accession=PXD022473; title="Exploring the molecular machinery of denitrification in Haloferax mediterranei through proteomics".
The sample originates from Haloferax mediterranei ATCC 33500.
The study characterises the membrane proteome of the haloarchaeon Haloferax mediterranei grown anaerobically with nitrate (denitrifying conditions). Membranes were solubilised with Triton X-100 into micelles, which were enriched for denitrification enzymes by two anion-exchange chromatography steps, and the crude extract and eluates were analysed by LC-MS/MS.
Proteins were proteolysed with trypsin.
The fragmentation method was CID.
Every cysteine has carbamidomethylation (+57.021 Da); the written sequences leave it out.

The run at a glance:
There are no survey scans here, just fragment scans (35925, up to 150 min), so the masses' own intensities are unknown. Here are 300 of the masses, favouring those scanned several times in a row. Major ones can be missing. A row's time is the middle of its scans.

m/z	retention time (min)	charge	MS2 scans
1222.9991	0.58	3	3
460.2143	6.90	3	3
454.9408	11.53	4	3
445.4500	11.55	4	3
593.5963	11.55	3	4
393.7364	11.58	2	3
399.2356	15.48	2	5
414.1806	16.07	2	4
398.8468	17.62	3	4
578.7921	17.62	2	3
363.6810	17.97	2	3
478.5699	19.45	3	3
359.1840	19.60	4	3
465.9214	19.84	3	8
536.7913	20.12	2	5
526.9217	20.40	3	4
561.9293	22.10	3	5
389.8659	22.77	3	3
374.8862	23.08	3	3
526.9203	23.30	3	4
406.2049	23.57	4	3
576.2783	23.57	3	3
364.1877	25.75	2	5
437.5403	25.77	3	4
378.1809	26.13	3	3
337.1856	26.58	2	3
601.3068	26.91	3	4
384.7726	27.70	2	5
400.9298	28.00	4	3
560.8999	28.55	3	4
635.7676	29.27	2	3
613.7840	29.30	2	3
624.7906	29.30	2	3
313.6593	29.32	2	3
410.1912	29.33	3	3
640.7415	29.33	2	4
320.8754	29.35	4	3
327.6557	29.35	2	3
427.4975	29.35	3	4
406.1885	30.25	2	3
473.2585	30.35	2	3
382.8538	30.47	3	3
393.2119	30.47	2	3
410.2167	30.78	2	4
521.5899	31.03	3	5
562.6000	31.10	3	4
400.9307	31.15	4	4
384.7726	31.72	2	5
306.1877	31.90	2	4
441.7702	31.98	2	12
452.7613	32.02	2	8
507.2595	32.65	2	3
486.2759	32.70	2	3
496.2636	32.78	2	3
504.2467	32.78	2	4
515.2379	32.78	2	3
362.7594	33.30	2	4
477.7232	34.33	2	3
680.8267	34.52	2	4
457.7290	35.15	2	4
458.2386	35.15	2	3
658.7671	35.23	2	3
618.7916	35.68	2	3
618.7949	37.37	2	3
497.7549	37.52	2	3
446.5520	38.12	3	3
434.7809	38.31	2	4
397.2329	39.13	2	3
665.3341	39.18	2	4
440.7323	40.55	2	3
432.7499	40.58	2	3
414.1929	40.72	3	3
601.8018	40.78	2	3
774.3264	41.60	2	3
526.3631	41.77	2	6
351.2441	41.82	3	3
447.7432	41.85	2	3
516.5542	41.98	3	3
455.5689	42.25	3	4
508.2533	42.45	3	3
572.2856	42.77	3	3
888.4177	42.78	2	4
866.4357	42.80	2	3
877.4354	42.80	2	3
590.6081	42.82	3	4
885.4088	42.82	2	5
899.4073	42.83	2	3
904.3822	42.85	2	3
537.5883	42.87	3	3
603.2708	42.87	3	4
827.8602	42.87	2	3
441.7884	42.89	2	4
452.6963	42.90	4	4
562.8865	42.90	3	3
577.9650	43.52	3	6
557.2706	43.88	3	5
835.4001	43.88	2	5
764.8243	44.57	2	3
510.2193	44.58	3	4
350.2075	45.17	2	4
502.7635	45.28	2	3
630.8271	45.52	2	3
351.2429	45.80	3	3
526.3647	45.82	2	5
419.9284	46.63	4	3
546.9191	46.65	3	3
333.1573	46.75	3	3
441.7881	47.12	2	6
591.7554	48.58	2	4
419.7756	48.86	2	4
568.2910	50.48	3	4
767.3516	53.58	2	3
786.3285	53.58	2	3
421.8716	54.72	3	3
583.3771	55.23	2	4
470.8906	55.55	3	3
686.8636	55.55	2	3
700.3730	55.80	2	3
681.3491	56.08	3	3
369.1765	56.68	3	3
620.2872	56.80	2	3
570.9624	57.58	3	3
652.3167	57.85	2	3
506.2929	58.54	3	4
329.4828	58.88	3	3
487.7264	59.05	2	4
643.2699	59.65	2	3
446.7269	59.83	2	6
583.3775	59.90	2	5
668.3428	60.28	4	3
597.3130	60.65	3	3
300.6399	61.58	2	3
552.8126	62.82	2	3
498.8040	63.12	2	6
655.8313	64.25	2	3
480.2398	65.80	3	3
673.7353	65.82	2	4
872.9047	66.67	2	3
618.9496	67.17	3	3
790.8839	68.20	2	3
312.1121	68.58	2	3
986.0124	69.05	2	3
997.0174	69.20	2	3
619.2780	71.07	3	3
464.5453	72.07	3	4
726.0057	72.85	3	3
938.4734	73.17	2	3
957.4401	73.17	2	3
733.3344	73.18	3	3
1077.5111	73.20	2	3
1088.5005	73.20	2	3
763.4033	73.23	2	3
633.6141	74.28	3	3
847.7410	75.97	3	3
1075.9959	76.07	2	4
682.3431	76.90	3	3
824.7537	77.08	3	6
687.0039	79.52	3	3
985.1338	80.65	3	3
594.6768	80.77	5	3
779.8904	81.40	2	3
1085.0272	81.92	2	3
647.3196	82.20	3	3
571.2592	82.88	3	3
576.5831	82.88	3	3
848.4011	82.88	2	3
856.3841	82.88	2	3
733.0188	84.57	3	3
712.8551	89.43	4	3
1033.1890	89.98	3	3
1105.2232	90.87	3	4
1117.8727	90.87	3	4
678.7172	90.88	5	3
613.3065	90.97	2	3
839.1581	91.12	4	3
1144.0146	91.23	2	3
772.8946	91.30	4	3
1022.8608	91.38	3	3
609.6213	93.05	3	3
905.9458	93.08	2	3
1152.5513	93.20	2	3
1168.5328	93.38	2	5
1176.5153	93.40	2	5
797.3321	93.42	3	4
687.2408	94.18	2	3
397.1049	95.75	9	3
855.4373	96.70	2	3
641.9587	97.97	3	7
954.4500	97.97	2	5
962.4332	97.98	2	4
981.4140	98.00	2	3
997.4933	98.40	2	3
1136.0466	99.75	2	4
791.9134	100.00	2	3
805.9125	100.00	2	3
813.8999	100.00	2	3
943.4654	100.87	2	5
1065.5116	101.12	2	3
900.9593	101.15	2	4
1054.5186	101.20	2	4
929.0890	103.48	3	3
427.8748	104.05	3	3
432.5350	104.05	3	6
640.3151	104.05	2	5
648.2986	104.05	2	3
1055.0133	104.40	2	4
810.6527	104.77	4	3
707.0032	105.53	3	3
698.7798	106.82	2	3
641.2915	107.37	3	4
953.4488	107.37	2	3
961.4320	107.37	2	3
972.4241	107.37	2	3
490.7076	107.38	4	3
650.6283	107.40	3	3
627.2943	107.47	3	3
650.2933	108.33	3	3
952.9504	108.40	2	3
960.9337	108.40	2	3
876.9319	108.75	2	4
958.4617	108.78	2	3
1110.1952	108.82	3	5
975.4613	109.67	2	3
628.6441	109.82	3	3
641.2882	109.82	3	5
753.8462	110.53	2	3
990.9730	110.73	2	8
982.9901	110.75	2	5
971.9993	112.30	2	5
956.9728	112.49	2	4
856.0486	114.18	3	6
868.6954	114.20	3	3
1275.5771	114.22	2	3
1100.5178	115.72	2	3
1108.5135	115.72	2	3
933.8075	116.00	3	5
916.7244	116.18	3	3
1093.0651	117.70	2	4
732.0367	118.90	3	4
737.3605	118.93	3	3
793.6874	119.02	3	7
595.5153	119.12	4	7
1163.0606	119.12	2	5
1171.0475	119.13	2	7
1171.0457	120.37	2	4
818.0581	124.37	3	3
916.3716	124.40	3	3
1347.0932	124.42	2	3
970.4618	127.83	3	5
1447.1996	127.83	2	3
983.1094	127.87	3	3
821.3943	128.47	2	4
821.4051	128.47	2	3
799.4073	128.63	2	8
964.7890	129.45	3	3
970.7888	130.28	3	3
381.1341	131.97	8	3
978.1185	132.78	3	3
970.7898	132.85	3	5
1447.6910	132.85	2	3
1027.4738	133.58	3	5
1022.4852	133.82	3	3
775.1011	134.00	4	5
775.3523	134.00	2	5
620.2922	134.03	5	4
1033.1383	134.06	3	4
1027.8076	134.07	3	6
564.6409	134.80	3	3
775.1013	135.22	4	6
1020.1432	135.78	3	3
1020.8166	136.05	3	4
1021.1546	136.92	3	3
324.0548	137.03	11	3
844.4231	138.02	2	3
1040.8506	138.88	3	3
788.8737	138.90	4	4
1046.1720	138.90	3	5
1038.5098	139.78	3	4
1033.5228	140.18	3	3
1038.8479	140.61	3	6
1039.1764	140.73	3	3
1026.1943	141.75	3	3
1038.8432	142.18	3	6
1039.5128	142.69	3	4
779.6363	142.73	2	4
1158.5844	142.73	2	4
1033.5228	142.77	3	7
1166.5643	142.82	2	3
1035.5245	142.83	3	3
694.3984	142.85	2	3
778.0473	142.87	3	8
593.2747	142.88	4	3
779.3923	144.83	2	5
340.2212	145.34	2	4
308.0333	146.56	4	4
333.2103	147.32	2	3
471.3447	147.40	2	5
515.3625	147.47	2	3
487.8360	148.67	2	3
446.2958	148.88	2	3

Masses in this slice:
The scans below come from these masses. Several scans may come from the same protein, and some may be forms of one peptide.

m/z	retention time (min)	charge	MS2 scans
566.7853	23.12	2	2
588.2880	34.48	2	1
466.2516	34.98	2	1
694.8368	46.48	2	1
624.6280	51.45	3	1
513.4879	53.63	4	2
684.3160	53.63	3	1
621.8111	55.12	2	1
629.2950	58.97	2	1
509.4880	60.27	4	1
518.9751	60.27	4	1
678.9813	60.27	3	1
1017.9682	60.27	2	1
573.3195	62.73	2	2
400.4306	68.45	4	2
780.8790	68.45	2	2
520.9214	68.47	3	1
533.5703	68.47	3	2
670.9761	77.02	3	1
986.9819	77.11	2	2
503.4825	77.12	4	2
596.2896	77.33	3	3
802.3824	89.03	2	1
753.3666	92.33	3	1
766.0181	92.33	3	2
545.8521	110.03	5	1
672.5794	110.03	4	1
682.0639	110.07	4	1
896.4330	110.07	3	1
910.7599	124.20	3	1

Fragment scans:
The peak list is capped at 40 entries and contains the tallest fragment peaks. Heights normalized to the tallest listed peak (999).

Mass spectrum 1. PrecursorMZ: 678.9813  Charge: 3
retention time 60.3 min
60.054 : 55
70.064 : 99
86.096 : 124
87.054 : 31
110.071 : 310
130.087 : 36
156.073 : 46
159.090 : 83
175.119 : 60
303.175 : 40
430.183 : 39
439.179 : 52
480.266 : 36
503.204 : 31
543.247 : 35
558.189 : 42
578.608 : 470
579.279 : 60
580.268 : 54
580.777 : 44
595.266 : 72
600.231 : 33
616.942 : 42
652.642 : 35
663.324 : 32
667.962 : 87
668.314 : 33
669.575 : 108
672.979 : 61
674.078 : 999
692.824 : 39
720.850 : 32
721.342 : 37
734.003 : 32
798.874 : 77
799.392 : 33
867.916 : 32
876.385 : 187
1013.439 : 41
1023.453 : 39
Matched peaks: 70.06 -> P immonium; 86.10 -> L/I immonium; 110.07 -> H immonium; 159.09 -> W immonium; 175.12 -> y1; 303.18 -> y2; 430.18 -> y7-NH3^2; 439.18 -> b3; 578.61 -> y15^3; 580.27 -> b10^2; 595.27 -> b5; 672.98 -> precursor-H2O^3; 720.85 -> y12^2; 798.87 -> y14^2; 876.39 -> y7; 1013.44 -> y8
Leading candidate: WDHGVGWLAHPDETMQR
Posterior probability: 90%

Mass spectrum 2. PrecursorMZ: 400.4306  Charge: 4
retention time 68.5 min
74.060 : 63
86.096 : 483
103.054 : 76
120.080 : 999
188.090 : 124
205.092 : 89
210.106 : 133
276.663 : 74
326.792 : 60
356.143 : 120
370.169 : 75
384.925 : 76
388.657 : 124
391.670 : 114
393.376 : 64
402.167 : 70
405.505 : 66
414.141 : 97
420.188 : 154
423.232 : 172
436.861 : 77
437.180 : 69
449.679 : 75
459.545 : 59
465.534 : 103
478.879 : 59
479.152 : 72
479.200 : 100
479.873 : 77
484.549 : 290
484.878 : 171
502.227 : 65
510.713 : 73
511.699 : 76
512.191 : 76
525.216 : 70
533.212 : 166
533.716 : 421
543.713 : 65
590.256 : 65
Matched peaks: no ion series assigned
Leading candidate: no confident match

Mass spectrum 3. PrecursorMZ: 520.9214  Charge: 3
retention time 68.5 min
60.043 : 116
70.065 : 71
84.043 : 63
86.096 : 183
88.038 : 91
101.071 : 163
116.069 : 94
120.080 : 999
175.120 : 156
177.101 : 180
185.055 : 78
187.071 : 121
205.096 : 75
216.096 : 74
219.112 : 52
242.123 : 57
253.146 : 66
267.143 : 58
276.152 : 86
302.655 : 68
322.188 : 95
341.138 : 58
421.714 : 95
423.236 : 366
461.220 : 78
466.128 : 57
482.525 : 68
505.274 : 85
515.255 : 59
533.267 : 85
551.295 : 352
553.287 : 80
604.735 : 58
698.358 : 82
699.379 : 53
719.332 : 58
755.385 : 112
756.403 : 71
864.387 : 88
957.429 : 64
Matched peaks: 60.04 -> S immonium; 84.04 -> Q-NH3 immonium; 86.10 -> L/I immonium; 88.04 -> D immonium; 101.07 -> Q immonium; 120.08 -> F immonium; 175.12 -> y1; 177.10 -> a2; 187.07 -> int. AD; 205.10 -> b2; 216.10 -> int. NT; 267.14 -> y4-H2O^2; 276.15 -> y4^2; 322.19 -> y2; 421.71 -> y7^2; 423.24 -> y3; 505.27 -> a5; 515.26 -> b5-H2O; 533.27 -> b5; 551.30 -> y4; 698.36 -> y5; 719.33 -> b7; 755.39 -> y6; 957.43 -> y8
Leading candidate: FGNTLADSGFQTFR
Posterior probability: 99%

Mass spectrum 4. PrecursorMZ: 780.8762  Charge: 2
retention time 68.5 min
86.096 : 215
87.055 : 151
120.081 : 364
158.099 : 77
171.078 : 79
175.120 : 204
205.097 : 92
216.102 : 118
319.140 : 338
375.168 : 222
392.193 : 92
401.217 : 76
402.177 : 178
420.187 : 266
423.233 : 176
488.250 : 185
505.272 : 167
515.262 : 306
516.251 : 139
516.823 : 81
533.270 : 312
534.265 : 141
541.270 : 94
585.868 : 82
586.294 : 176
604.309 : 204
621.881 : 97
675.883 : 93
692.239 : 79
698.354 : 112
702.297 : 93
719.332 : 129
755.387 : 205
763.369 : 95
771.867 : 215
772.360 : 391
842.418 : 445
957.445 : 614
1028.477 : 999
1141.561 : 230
The same neutral mass as scan 3, at another charge and at about the same time. The peaks in common include that scan's b2, b5, b7, y1, y3, y5, y6 and y8.
Matched peaks: 86.10 -> L/I immonium; 87.06 -> N immonium; 120.08 -> F immonium; 175.12 -> y1; 205.10 -> b2; 319.14 -> b3; 392.19 -> a4; 402.18 -> b4-H2O; 420.19 -> b4; 423.23 -> y3; 515.26 -> b5-H2O; 516.25 -> b5-NH3; 533.27 -> b5; 534.27 -> y4-NH3; 586.29 -> b6-H2O; 604.31 -> b6; 698.35 -> y5; 702.30 -> b7-NH3; 719.33 -> b7; 755.39 -> y6; 771.87 -> precursor-H2O^2; 772.36 -> precursor-NH3^2; 842.42 -> y7; 957.45 -> y8; 1028.48 -> y9; 1141.56 -> y10
Leading candidate: FGNTLADSGFQTFR
Posterior probability: 99%

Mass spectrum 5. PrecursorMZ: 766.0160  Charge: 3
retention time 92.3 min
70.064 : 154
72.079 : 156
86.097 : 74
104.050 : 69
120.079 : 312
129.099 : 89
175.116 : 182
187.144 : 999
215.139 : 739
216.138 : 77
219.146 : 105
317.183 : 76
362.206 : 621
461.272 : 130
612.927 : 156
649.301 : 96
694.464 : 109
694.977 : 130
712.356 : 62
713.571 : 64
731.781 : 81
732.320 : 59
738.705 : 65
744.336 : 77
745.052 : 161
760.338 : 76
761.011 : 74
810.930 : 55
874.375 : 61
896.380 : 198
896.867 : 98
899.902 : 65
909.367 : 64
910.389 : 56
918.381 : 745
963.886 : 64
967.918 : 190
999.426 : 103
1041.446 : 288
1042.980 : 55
Matched peaks: 70.06 -> P immonium; 72.08 -> V immonium; 86.10 -> L/I immonium; 120.08 -> F immonium; 175.12 -> y1; 187.14 -> a2; 215.14 -> b2; 362.21 -> b3; 461.27 -> b4; 760.34 -> precursor-NH3^3; 909.37 -> y16-H2O^2; 918.38 -> y16^2; 967.92 -> y17^2; 999.43 -> y8; 1041.45 -> y18^2
Leading candidate: TLFVPETVGTVDYFCAPGER plus a calcium ion in place of two protons (+37.947 Da), site not determined
Posterior probability: 40%

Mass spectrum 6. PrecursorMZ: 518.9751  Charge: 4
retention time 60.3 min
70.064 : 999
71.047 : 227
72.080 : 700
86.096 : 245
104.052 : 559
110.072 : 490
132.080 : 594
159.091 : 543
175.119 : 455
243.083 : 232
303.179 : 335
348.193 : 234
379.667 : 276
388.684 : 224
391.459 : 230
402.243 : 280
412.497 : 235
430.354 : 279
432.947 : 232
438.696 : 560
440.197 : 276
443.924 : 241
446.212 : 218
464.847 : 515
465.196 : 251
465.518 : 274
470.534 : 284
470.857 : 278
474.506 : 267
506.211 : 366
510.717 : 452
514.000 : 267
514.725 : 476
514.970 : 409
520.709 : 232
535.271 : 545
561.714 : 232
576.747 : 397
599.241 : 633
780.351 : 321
Matched peaks: no ion series assigned
Leading candidate: unidentified

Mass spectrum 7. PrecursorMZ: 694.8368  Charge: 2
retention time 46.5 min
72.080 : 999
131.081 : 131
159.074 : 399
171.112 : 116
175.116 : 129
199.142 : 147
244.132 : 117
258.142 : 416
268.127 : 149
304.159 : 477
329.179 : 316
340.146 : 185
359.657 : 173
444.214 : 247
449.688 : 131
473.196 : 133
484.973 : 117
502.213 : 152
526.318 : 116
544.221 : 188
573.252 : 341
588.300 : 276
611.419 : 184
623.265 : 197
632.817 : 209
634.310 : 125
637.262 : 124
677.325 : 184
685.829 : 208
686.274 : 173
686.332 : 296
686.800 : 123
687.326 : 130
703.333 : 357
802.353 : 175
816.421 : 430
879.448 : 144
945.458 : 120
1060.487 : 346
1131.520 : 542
Matched peaks: 72.08 -> V immonium; 131.08 -> a2; 159.07 -> b2; 171.11 -> int. VA; 175.12 -> y1; 258.14 -> b3; 304.16 -> y2; 329.18 -> b4; 444.21 -> b5; 573.25 -> b6; 588.30 -> y5; 685.83 -> precursor-H2O^2; 686.33 -> b7; 703.33 -> y6; 816.42 -> y7; 945.46 -> y8; 1060.49 -> y9; 1131.52 -> y10
Leading candidate: TGVADELDANVER
Posterior probability: 99%

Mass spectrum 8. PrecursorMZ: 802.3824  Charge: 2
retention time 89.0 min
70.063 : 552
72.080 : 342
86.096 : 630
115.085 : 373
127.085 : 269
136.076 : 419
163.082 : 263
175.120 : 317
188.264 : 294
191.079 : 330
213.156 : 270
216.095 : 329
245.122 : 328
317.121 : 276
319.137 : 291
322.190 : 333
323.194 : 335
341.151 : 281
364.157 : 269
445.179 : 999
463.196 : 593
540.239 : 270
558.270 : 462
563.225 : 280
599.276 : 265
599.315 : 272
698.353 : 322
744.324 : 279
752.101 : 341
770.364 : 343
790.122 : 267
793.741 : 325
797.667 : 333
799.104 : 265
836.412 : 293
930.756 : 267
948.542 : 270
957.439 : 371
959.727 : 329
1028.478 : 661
Compared with scan 3, this peptide measures about 43.01 Da heavier. The peaks in common include that scan's y1, y2, y5 and y8.
Matched peaks: 86.10 -> L/I immonium; 175.12 -> y1; 191.08 -> b1; 322.19 -> y2; 445.18 -> b4-H2O; 463.20 -> b4; 558.27 -> b5-H2O; 698.35 -> y5; 744.32 -> b7-H2O; 957.44 -> y8; 1028.48 -> y9
Leading candidate: [+43.0058]-FGNTLADSGFQTFR
Posterior probability: 85%

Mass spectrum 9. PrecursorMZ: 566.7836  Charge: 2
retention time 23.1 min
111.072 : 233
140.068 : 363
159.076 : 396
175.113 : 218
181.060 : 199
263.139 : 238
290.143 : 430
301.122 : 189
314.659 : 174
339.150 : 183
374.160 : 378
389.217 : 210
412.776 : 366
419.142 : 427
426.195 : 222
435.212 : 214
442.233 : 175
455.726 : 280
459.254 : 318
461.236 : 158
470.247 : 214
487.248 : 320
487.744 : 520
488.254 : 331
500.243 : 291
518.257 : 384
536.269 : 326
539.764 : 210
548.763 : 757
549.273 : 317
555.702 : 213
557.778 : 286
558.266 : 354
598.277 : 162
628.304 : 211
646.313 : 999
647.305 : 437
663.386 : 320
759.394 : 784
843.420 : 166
Matched peaks: 159.08 -> b2; 290.14 -> y2; 314.66 -> y5-H2O^2; 374.16 -> b4; 389.22 -> y3; 459.25 -> a5; 487.25 -> b5; 487.74 -> y8^2; 500.24 -> y4-H2O; 518.26 -> y4; 557.78 -> precursor-H2O^2; 558.27 -> precursor-NH3^2; 598.28 -> b6-NH3; 628.30 -> y5-H2O; 646.31 -> y5; 759.39 -> y6; 843.42 -> b8
Leading candidate: GTSQLQEVDR
Posterior probability: 99%

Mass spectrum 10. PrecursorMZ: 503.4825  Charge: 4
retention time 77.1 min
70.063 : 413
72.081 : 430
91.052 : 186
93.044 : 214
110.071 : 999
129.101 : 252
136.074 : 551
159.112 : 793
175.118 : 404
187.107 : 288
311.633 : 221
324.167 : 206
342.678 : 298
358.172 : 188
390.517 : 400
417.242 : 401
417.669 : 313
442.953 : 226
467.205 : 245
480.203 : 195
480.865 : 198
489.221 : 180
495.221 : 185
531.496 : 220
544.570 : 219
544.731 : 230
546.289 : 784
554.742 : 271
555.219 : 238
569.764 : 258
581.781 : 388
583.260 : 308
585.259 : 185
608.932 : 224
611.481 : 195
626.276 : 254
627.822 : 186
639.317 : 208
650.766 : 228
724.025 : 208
Matched peaks: no ion series assigned
Leading candidate: unknown

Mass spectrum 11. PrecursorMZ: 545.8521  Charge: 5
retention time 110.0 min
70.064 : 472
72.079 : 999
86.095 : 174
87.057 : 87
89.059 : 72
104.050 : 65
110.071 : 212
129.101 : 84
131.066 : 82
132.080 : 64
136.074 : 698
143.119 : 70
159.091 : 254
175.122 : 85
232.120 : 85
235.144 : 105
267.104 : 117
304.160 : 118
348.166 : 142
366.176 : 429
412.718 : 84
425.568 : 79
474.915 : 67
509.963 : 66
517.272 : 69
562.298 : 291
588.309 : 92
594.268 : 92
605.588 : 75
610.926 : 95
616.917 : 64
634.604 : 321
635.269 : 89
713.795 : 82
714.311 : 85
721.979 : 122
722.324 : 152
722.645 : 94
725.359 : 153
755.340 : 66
Matched peaks: 70.06 -> P immonium; 72.08 -> V immonium; 86.10 -> L/I immonium; 87.06 -> N immonium; 104.05 -> M immonium; 110.07 -> H immonium; 136.07 -> Y immonium; 159.09 -> W immonium; 175.12 -> y1; 232.12 -> b4^2; 267.10 -> b2; 304.16 -> y2; 348.17 -> b3-H2O; 366.18 -> b3; 412.72 -> b7^2; 517.27 -> y4; 562.30 -> b5; 588.31 -> y5; 725.36 -> b6
Leading candidate: HEVPVYVASWMTGVADELDANVER and a calcium ion in place of two protons (+37.947 Da), position not fixed by the fragments
Posterior probability: 40%

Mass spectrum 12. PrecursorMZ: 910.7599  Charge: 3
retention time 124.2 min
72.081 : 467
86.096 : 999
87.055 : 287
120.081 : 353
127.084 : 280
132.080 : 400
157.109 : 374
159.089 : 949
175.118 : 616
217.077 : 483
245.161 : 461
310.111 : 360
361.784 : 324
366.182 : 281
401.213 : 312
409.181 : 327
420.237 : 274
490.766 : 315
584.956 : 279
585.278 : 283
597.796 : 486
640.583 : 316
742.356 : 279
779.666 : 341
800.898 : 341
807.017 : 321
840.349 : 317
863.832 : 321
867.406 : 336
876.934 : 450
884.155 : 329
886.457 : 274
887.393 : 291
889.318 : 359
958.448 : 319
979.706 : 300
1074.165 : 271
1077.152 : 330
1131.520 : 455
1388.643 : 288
Matched peaks: no ion series assigned
Leading candidate: not identified

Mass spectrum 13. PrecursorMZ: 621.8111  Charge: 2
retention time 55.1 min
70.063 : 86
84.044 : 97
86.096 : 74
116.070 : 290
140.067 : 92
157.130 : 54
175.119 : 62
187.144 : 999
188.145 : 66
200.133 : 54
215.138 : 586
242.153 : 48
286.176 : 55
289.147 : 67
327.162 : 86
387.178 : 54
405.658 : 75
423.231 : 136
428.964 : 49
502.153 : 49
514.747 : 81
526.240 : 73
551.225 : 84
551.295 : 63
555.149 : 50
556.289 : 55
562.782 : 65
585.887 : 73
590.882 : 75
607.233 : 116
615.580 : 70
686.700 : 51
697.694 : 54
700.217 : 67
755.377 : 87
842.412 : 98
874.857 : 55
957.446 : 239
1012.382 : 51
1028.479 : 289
Relative to scan 4, the neutral mass is about 318.13 Da lighter. Shared peaks include scan 4's y1, y3, y6, y7, y8 and y9. Shifted by that mass: that scan's b5 to 215.14 (b2 here), b6 to 286.18 (b3 here).
Matched peaks: 84.04 -> Q-NH3 immonium; 86.10 -> L/I immonium; 175.12 -> y1; 187.14 -> a2; 188.15 -> a2 iso1; 215.14 -> b2; 286.18 -> b3; 423.23 -> y3; 514.75 -> y9^2; 551.30 -> y4; 562.78 -> y10-NH3^2; 755.38 -> y6; 842.41 -> y7; 957.45 -> y8; 1028.48 -> y9
Leading candidate: TLADSGFQTFR
Posterior probability: 99%

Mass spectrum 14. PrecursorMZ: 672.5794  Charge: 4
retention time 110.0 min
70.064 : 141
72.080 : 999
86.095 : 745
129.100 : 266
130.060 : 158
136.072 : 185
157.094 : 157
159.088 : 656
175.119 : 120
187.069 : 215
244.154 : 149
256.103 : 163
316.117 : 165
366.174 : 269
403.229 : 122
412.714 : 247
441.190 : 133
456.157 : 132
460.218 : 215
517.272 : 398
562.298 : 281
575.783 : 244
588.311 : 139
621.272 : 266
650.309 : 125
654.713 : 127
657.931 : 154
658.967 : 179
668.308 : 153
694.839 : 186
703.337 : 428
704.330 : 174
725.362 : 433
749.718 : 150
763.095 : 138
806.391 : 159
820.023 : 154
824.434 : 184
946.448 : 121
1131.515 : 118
Against scan 7, this peptide measures about 1298.63 Da heavier. Recurring here: that scan's y1, y5, y6 and y10.
Matched peaks: 70.06 -> P immonium; 72.08 -> V immonium; 86.10 -> L/I immonium; 175.12 -> y1; 187.07 -> int. AD; 366.17 -> b3; 403.23 -> y3; 412.71 -> b7^2; 517.27 -> y4; 562.30 -> b5; 575.78 -> b10-H2O^2; 588.31 -> y5; 650.31 -> b11^2; 668.31 -> precursor-NH3^4; 694.84 -> y13^2; 703.34 -> y6; 725.36 -> b6; 824.43 -> b7; 1131.52 -> y10
Leading candidate: HEVPVYVASWMTGVADELDANVER
Posterior probability: 90%

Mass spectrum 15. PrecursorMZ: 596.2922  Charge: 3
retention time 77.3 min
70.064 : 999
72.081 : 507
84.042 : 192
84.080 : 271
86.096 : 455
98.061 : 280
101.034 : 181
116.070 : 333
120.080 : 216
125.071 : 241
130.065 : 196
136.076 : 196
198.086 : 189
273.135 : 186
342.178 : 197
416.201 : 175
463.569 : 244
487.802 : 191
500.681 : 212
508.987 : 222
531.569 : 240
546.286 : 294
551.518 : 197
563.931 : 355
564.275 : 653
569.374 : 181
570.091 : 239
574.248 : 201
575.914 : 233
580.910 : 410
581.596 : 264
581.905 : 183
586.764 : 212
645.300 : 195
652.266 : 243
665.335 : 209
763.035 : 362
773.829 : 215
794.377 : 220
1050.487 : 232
Matched peaks: 70.06 -> P immonium; 72.08 -> V immonium; 86.10 -> L/I immonium; 120.08 -> F immonium; 136.08 -> Y immonium; 342.18 -> y5^2; 546.29 -> y4; 665.34 -> y5-H2O; 794.38 -> b7; 1050.49 -> y8
Leading candidate: PPWQEVGFYHEELR
Posterior probability: 40%

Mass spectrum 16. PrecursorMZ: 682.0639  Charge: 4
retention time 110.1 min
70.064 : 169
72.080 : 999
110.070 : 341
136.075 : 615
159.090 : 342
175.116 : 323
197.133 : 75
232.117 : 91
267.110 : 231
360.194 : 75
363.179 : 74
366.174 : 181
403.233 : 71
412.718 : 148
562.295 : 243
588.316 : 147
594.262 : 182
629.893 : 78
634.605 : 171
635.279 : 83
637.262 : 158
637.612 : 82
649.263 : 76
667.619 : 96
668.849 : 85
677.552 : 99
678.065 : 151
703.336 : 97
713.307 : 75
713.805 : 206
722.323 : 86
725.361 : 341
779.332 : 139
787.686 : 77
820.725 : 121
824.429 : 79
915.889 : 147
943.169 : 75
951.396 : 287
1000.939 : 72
Relative to scan 14, this peptide measures about 37.94 Da heavier. Recurring here: scan 14's b5, b6, b7, b7^2, y1, y3, y5 and y6. Moved by the same mass, divided by the ion's charge: scan 14's y13^2 to 713.81.
Matched peaks: 70.06 -> P immonium; 72.08 -> V immonium; 110.07 -> H immonium; 136.08 -> Y immonium; 159.09 -> W immonium; 175.12 -> y1; 232.12 -> b4^2; 267.11 -> b2; 360.19 -> int. PVY; 363.18 -> b6^2; 366.17 -> b3; 403.23 -> y3; 412.72 -> b7^2; 562.30 -> b5; 588.32 -> y5; 677.55 -> precursor-H2O^4; 703.34 -> y6; 713.81 -> y13^2; 725.36 -> b6; 779.33 -> y14^2; 824.43 -> b7; 915.89 -> y16^2; 951.40 -> y17^2; 1000.94 -> y18^2
Leading candidate: HEVPVYVASWMTGVADELDANVER with a calcium ion in place of two protons (+37.947 Da) (unlocalised)
Posterior probability: 90%

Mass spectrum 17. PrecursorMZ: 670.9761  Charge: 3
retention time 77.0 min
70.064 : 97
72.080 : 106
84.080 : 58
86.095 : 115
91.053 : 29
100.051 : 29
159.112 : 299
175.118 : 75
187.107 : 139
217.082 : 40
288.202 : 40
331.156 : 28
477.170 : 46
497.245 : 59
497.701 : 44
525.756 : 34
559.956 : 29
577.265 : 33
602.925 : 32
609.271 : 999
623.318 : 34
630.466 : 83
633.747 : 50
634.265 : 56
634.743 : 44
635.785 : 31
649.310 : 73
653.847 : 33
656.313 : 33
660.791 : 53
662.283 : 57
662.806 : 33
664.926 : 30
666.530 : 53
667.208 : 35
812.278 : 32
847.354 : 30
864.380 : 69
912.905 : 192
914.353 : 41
Matched peaks: 70.06 -> P immonium; 72.08 -> V immonium; 86.10 -> L/I immonium; 159.11 -> a2; 175.12 -> y1; 187.11 -> b2; 288.20 -> y2; 497.25 -> y7^2; 525.76 -> y8^2; 864.38 -> y13^2; 912.91 -> y14^2
Leading candidate: SVPPWQEVGFYHEELR with a potassium ion in place of a proton (+37.956 Da); the site is not settled
Posterior probability: 40%

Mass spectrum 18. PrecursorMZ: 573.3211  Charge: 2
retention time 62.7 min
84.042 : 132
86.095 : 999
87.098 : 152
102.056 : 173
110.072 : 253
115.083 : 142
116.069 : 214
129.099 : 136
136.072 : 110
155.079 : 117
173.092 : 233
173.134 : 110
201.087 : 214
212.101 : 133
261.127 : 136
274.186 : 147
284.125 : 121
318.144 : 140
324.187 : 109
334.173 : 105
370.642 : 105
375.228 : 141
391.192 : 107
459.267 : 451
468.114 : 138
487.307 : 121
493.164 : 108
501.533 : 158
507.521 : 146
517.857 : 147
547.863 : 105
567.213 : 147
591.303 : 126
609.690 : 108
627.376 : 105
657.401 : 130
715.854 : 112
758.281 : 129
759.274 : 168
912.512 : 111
Matched peaks: 86.10 -> L/I immonium; 87.10 -> L/I immonium iso1; 274.19 -> y2; 324.19 -> b3-H2O; 459.27 -> y8^2; 487.31 -> y4; 657.40 -> y6
Leading candidate: IDIM[+15.9949]GINVVR
Posterior probability: 90%

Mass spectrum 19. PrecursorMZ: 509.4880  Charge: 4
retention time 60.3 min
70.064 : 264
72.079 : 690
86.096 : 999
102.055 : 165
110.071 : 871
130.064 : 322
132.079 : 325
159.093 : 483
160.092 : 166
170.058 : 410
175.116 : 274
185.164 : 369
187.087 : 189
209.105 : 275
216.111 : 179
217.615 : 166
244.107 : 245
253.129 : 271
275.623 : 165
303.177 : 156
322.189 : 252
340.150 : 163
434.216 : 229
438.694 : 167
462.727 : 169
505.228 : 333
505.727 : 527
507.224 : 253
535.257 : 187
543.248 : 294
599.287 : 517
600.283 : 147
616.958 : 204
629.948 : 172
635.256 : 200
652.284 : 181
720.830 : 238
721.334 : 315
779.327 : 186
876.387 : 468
Same neutral mass as scan 1, in a different charge state and at about the same time. Shared peaks include scan 1's y1, y2 and y7.
Matched peaks: 70.06 -> P immonium; 72.08 -> V immonium; 86.10 -> L/I immonium; 102.06 -> E immonium; 110.07 -> H immonium; 159.09 -> W immonium; 175.12 -> y1; 216.11 -> int. GW-CO; 217.62 -> y3^2; 244.11 -> int. GW; 303.18 -> y2; 322.19 -> int. LAH; 434.22 -> y3; 438.69 -> y7^2; 505.23 -> precursor-NH3^4; 507.22 -> y8^2; 535.26 -> y4; 599.29 -> y10^2; 616.96 -> y16^3; 652.28 -> b6; 720.83 -> y12^2; 721.33 -> y12^2 iso1; 779.33 -> y6; 876.39 -> y7
Leading candidate: WDHGVGWLAHPDETMQR
Posterior probability: 99%

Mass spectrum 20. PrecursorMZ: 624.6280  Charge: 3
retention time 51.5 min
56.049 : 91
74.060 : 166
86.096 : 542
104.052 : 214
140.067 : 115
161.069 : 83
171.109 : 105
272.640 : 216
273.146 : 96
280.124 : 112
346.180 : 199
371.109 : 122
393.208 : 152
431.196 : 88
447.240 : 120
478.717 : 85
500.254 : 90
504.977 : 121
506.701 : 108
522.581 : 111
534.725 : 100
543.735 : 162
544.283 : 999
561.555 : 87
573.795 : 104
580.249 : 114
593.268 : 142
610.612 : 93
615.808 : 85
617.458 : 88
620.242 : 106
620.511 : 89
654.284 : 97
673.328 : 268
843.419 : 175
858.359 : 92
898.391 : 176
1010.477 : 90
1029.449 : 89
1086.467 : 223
Matched peaks: 74.06 -> T immonium; 86.10 -> L/I immonium; 104.05 -> M immonium; 272.64 -> y5^2; 346.18 -> y3; 431.20 -> int. MGIE; 447.24 -> y4; 534.73 -> b11-H2O^2; 543.74 -> b11^2; 544.28 -> y5; 654.28 -> b7; 673.33 -> y6; 843.42 -> y8; 898.39 -> b9; 1029.45 -> b10; 1086.47 -> b11
Leading candidate: ATGTHEGPFMGIEPTGNR
Posterior probability: 90%

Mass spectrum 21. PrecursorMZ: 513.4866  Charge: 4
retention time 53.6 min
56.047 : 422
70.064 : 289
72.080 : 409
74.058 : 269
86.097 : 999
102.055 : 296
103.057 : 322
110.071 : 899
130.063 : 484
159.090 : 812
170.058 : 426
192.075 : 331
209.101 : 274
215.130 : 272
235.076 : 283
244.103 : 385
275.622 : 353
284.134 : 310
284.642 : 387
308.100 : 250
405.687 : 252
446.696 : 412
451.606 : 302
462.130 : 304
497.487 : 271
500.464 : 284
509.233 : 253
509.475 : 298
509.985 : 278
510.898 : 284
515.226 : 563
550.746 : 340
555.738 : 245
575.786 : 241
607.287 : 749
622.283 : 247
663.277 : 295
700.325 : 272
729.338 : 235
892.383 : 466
Against scan 19, this peptide measures about 15.99 Da heavier. Shifted by that mass, divided by the ion's charge: that scan's y7 to 892.38, y7^2 to 446.70, y8^2 to 515.23, y10^2 to 607.29, y16^3 to 622.28.
Matched peaks: 70.06 -> P immonium; 72.08 -> V immonium; 86.10 -> L/I immonium; 102.06 -> E immonium; 110.07 -> H immonium; 159.09 -> W immonium; 446.70 -> y7^2; 497.49 -> precursor-CH4SO^4; 509.23 -> precursor-NH3^4; 515.23 -> y8^2; 550.75 -> y9^2; 607.29 -> y10^2; 622.28 -> y16^3; 663.28 -> y5-NH3; 700.33 -> y11^2; 892.38 -> y7
Leading candidate: WDHGVGWLAHPDETM[+15.9949]QR
Posterior probability: 90%

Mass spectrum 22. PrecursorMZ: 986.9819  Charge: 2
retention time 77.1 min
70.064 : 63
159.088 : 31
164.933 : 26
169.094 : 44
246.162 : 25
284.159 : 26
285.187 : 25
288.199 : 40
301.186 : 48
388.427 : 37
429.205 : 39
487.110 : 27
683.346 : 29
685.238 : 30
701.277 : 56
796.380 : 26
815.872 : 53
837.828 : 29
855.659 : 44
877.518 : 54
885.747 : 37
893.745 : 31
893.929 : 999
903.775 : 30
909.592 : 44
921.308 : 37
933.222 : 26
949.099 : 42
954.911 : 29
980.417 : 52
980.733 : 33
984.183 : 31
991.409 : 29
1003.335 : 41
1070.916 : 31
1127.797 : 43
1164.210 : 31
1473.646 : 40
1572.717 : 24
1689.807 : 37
Matched peaks: 70.06 -> P immonium; 169.09 -> b2-H2O; 284.16 -> b3; 288.20 -> y2; 683.35 -> y5; 893.93 -> y14^2; 1689.81 -> y13
Leading candidate: SVPPWQEVGFYHEELR
Posterior probability: 90%

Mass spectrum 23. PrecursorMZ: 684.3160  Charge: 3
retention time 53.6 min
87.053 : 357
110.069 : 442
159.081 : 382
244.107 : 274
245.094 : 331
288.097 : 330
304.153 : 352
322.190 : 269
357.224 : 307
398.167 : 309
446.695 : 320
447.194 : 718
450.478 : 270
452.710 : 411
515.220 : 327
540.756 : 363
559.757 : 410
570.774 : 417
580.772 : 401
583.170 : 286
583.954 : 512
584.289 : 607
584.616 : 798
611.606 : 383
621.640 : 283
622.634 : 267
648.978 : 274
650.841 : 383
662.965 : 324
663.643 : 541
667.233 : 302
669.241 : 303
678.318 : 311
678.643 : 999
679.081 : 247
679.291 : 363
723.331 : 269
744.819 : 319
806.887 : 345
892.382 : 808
The same neutral mass as scan 21, in a different charge state and at about the same time. Recurring here: scan 21's y7, y7^2 and y8^2.
Matched peaks: 110.07 -> H immonium; 322.19 -> int. LAH; 398.17 -> y6^2; 446.70 -> y7^2; 515.22 -> y8^2; 678.32 -> precursor-H2O^3; 678.64 -> precursor-NH3^3; 806.89 -> y14^2; 892.38 -> y7
Leading candidate: WDHGVGWLAHPDETM[+15.9949]QR
Posterior probability: 90%

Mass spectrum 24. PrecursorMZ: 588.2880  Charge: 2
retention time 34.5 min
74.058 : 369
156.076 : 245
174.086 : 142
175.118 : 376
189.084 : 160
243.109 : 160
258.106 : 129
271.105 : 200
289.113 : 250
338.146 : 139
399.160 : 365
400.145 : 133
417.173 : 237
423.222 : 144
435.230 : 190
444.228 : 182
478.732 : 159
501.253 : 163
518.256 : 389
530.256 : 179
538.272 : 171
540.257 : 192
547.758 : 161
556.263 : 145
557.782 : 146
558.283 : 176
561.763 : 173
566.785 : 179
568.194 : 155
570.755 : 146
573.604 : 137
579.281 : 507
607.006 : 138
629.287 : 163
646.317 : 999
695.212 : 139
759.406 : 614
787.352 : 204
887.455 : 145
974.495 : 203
Against scan 9, this peptide measures about 43.01 Da heavier. Shared peaks include that scan's y4, y5 and y6. Shifted by that mass: scan 9's b4 to 417.17, b5 to 530.26.
Matched peaks: 174.09 -> a2; 175.12 -> y1; 258.11 -> int. QE; 271.11 -> b3-H2O; 289.11 -> b3; 399.16 -> b4-H2O; 400.15 -> b4-NH3; 417.17 -> b4; 435.23 -> y7-H2O^2; 444.23 -> y7^2; 518.26 -> y4; 530.26 -> b5; 538.27 -> y9^2; 579.28 -> precursor-H2O^2; 629.29 -> y5-NH3; 646.32 -> y5; 759.41 -> y6; 787.35 -> b7; 887.46 -> y7; 974.50 -> y8
Leading candidate: [+43.0058]-GTSQLQEVDR
Posterior probability: 90%

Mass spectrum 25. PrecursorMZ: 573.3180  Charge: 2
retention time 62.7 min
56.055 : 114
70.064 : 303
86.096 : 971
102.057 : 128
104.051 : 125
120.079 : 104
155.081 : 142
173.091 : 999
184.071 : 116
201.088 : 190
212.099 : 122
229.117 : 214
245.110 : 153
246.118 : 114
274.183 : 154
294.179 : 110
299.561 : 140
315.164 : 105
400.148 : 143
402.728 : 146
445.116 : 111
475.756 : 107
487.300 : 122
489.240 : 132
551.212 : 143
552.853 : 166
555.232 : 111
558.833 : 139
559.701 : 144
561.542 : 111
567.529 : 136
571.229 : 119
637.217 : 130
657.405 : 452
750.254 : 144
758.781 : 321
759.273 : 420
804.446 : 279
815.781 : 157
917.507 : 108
The same precursor as scan 18 and at about the same time. Shared peaks include that scan's y2, y4 and y6.
Matched peaks: 86.10 -> L/I immonium; 104.05 -> M immonium; 229.12 -> b2; 274.18 -> y2; 402.73 -> y7^2; 487.30 -> y4; 489.24 -> b4; 657.41 -> y6; 804.45 -> y7; 917.51 -> y8
Leading candidate: IDIM[+15.9949]GINVVR
Posterior probability: 90%

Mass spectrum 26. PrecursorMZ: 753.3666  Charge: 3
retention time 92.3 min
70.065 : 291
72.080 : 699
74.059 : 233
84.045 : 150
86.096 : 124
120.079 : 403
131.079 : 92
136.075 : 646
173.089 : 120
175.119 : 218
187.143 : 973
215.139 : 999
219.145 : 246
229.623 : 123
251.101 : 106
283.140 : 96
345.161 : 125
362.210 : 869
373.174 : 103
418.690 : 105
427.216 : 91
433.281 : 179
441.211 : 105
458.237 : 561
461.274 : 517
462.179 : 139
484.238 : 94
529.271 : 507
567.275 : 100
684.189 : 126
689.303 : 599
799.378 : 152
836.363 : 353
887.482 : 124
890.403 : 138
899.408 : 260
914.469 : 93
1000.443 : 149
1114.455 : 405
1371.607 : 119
Matched peaks: 70.07 -> P immonium; 72.08 -> V immonium; 74.06 -> a1; 84.05 -> E-H2O immonium; 86.10 -> L/I immonium; 120.08 -> F immonium; 136.08 -> Y immonium; 175.12 -> y1; 187.14 -> a2; 215.14 -> b2; 229.62 -> y4^2; 345.16 -> y6^2; 362.21 -> b3; 373.17 -> int. GTVD; 418.69 -> y7^2; 427.22 -> int. VPET; 433.28 -> a4; 441.21 -> y4-NH3; 458.24 -> y4; 461.27 -> b4; 484.24 -> int. PETVG; 529.27 -> y5; 689.30 -> y6; 836.36 -> y7; 887.48 -> b8; 890.40 -> y16-H2O^2; 899.41 -> y16^2; 1114.46 -> y9; 1371.61 -> y12
Leading candidate: TLFVPETVGTVDYFCAPGER
Posterior probability: 99%

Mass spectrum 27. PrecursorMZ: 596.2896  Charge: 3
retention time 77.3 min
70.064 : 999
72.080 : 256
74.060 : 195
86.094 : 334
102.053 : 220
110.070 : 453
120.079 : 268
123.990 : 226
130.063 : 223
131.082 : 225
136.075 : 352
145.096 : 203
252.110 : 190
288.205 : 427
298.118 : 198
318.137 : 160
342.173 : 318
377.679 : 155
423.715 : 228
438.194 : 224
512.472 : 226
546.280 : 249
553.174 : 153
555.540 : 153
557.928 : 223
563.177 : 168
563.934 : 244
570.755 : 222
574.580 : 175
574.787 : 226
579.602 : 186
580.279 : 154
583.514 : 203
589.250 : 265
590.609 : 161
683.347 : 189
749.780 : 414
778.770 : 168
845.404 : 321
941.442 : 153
Matched peaks: no ion series assigned
Leading candidate: none found

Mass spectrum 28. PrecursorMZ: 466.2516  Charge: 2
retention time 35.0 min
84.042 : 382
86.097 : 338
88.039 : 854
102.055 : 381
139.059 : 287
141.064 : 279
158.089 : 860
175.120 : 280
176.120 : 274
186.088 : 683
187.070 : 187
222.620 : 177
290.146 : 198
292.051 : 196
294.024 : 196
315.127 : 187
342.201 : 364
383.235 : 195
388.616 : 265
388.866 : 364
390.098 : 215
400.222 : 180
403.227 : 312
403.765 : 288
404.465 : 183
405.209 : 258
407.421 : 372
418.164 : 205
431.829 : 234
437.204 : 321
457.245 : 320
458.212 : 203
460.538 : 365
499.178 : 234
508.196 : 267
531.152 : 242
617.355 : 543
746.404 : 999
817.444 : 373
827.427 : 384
Matched peaks: 86.10 -> L/I immonium; 88.04 -> D immonium; 102.06 -> E immonium; 158.09 -> a2; 175.12 -> y1; 186.09 -> b2; 290.15 -> y2; 315.13 -> b3; 342.20 -> int. LLD; 400.22 -> y7-H2O^2; 403.23 -> y3; 457.25 -> precursor-H2O^2; 617.36 -> y5; 746.40 -> y6; 817.44 -> y7
Leading candidate: NAETLLDR
Posterior probability: 90%

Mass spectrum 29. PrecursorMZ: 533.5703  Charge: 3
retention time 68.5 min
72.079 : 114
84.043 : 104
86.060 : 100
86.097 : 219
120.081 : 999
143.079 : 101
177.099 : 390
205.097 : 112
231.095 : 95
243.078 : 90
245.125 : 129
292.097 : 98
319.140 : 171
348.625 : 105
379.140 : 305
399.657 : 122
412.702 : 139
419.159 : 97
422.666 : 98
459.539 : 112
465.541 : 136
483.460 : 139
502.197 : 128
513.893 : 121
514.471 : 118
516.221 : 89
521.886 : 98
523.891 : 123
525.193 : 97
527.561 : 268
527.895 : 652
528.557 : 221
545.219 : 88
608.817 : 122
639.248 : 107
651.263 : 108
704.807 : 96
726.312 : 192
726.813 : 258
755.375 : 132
Matched peaks: no ion series assigned
Leading candidate: unidentified

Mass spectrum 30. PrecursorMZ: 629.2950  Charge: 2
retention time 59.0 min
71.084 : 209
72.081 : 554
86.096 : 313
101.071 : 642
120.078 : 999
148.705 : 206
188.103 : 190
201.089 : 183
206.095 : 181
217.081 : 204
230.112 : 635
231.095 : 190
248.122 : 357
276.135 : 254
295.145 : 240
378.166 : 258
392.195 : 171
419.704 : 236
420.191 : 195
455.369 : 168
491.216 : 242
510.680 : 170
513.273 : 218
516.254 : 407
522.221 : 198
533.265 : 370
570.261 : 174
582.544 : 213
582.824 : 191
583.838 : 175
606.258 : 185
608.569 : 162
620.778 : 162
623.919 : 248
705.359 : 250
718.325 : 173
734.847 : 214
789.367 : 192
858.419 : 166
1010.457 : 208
Matched peaks: 86.10 -> L/I immonium; 101.07 -> Q immonium; 120.08 -> F immonium; 230.11 -> y2-H2O; 231.10 -> y2-NH3; 248.12 -> y2; 276.14 -> int. FQ; 378.17 -> y3-NH3; 392.20 -> a4; 420.19 -> b4; 516.25 -> b5-NH3; 522.22 -> y5-NH3; 533.27 -> b5; 620.78 -> precursor-NH3^2; 1010.46 -> b10
Leading candidate: FGNTLADSGFQT
Posterior probability: 60%

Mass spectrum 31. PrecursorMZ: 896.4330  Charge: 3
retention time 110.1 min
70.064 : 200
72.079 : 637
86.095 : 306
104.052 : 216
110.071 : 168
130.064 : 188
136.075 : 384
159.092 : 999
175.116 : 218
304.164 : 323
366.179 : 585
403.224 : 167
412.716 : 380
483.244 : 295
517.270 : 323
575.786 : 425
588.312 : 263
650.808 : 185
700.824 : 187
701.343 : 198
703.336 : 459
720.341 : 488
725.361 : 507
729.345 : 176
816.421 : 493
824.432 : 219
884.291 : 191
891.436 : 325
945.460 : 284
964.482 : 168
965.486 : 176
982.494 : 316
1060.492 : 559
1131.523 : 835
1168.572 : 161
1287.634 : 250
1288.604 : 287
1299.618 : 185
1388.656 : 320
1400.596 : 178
The same neutral mass as scan 14, in a different charge state and at about the same time. Recurring here: that scan's b7, b7^2, y1, y3, y4, y5, y6 and y10.
Matched peaks: 70.06 -> P immonium; 72.08 -> V immonium; 86.10 -> L/I immonium; 104.05 -> M immonium; 110.07 -> H immonium; 136.08 -> Y immonium; 159.09 -> W immonium; 175.12 -> y1; 304.16 -> y2; 366.18 -> b3; 403.22 -> y3; 412.72 -> b7^2; 517.27 -> y4; 575.79 -> b10-H2O^2; 588.31 -> y5; 700.82 -> b12^2; 703.34 -> y6; 720.34 -> b13-H2O^2; 725.36 -> b6; 729.35 -> b13^2; 816.42 -> y7; 824.43 -> b7; 945.46 -> y8; 964.48 -> b9-H2O; 965.49 -> b9-H2O iso1; 982.49 -> b9; 1060.49 -> y9; 1131.52 -> y10; 1168.57 -> b10; 1287.63 -> y12; 1299.62 -> b11; 1388.66 -> y13
Leading candidate: HEVPVYVASWMTGVADELDANVER
Posterior probability: 99%

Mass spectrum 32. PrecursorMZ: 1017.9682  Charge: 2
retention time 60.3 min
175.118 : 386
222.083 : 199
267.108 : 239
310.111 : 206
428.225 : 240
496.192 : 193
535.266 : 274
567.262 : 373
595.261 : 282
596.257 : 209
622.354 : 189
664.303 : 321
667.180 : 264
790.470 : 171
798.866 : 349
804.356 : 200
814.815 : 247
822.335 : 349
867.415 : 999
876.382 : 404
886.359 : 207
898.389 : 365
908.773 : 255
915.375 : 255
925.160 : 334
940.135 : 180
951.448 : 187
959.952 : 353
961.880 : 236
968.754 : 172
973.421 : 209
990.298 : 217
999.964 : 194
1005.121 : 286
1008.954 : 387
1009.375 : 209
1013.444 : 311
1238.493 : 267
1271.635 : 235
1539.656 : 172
Same neutral mass as scan 1, in a different charge state and at about the same time. The peaks in common include that scan's b5, y1, y7 and y8.
Matched peaks: 175.12 -> y1; 428.23 -> int. GWLA; 496.19 -> b4; 535.27 -> y4; 567.26 -> a5; 595.26 -> b5; 664.30 -> y5; 867.42 -> y15^2; 876.38 -> y7; 951.45 -> b8; 1008.95 -> precursor-H2O^2; 1013.44 -> y8
Leading candidate: WDHGVGWLAHPDETMQR
Posterior probability: 99%

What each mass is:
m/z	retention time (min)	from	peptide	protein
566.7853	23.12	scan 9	GTSQLQEVDR	MBL fold metallo-hydrolase (M0J968)
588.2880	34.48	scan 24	[+43.0058]-GTSQLQEVDR	MBL fold metallo-hydrolase (M0J968)
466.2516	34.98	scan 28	NAETLLDR	glnQ
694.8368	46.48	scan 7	TGVADELDANVER	MBL fold metallo-hydrolase (M0J968)
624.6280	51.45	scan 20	ATGTHEGPFMGIEPTGNR	Ester cyclase (M0J7W8)
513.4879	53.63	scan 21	WDHGVGWLAHPDETM[+15.9949]QR	MBL fold metallo-hydrolase (M0J968)
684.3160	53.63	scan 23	WDHGVGWLAHPDETM[+15.9949]QR	MBL fold metallo-hydrolase (M0J968)
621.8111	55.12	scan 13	TLADSGFQTFR	MBL fold metallo-hydrolase (M0J968)
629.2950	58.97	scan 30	FGNTLADSGFQT (uncertain)	MBL fold metallo-hydrolase (M0J968), if the peptide is right
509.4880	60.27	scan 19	WDHGVGWLAHPDETMQR	MBL fold metallo-hydrolase (M0J968)
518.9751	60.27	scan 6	no label	-
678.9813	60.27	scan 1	WDHGVGWLAHPDETMQR	MBL fold metallo-hydrolase (M0J968)
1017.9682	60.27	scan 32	WDHGVGWLAHPDETMQR	MBL fold metallo-hydrolase (M0J968)
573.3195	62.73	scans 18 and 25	IDIM[+15.9949]GINVVR	Ester cyclase (M0J7W8)
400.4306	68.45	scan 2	no label	-
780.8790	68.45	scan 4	FGNTLADSGFQTFR	MBL fold metallo-hydrolase (M0J968)
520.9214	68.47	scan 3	FGNTLADSGFQTFR	MBL fold metallo-hydrolase (M0J968)
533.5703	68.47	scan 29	no label	-
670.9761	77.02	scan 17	SVPPWQEVGFYHEELR with a potassium ion in place of a proton (+37.956 Da); the site is not settled (only a guess)	MBL fold metallo-hydrolase (M0J968), if the peptide is right
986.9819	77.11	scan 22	SVPPWQEVGFYHEELR	MBL fold metallo-hydrolase (M0J968)
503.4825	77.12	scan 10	no label	-
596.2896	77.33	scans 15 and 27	PPWQEVGFYHEELR (only a guess)	MBL fold metallo-hydrolase (M0J968), if the peptide is right
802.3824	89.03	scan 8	[+43.0058]-FGNTLADSGFQTFR	MBL fold metallo-hydrolase (M0J968)
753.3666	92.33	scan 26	TLFVPETVGTVDYFCAPGER	MBL fold metallo-hydrolase (M0J968)
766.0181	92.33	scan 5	TLFVPETVGTVDYFCAPGER, carrying a calcium ion in place of two protons (+37.947 Da) at an undetermined site (only a guess)	MBL fold metallo-hydrolase (M0J968), if the peptide is right
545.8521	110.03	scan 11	HEVPVYVASWMTGVADELDANVER, carrying a calcium ion in place of two protons (+37.947 Da) at an undetermined site (only a guess)	MBL fold metallo-hydrolase (M0J968), if the peptide is right
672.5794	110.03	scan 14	HEVPVYVASWMTGVADELDANVER	MBL fold metallo-hydrolase (M0J968)
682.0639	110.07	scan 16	HEVPVYVASWMTGVADELDANVER + a calcium ion in place of two protons (+37.947 Da) (site open)	MBL fold metallo-hydrolase (M0J968)
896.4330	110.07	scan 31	HEVPVYVASWMTGVADELDANVER	MBL fold metallo-hydrolase (M0J968)
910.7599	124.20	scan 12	no label	-

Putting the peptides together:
- Scans 1, 3, 4, 7, 8, 9, 13, 14, 16, 19, 21, 22, 23, 24, 26, 31 and 32: 8 peptides of MBL fold metallo-hydrolase (C439_02602, M0J968). These scans cover residues 16-42, 95-132 and 137-172 of its 237 residues. Scans 5, 11, 15, 17 and 30 may belong here too.
- Scans 18, 20 and 25: 2 peptides of Ester cyclase (C439_02147, M0J7W8). These scans cover residues 89-116 of its 145 residues.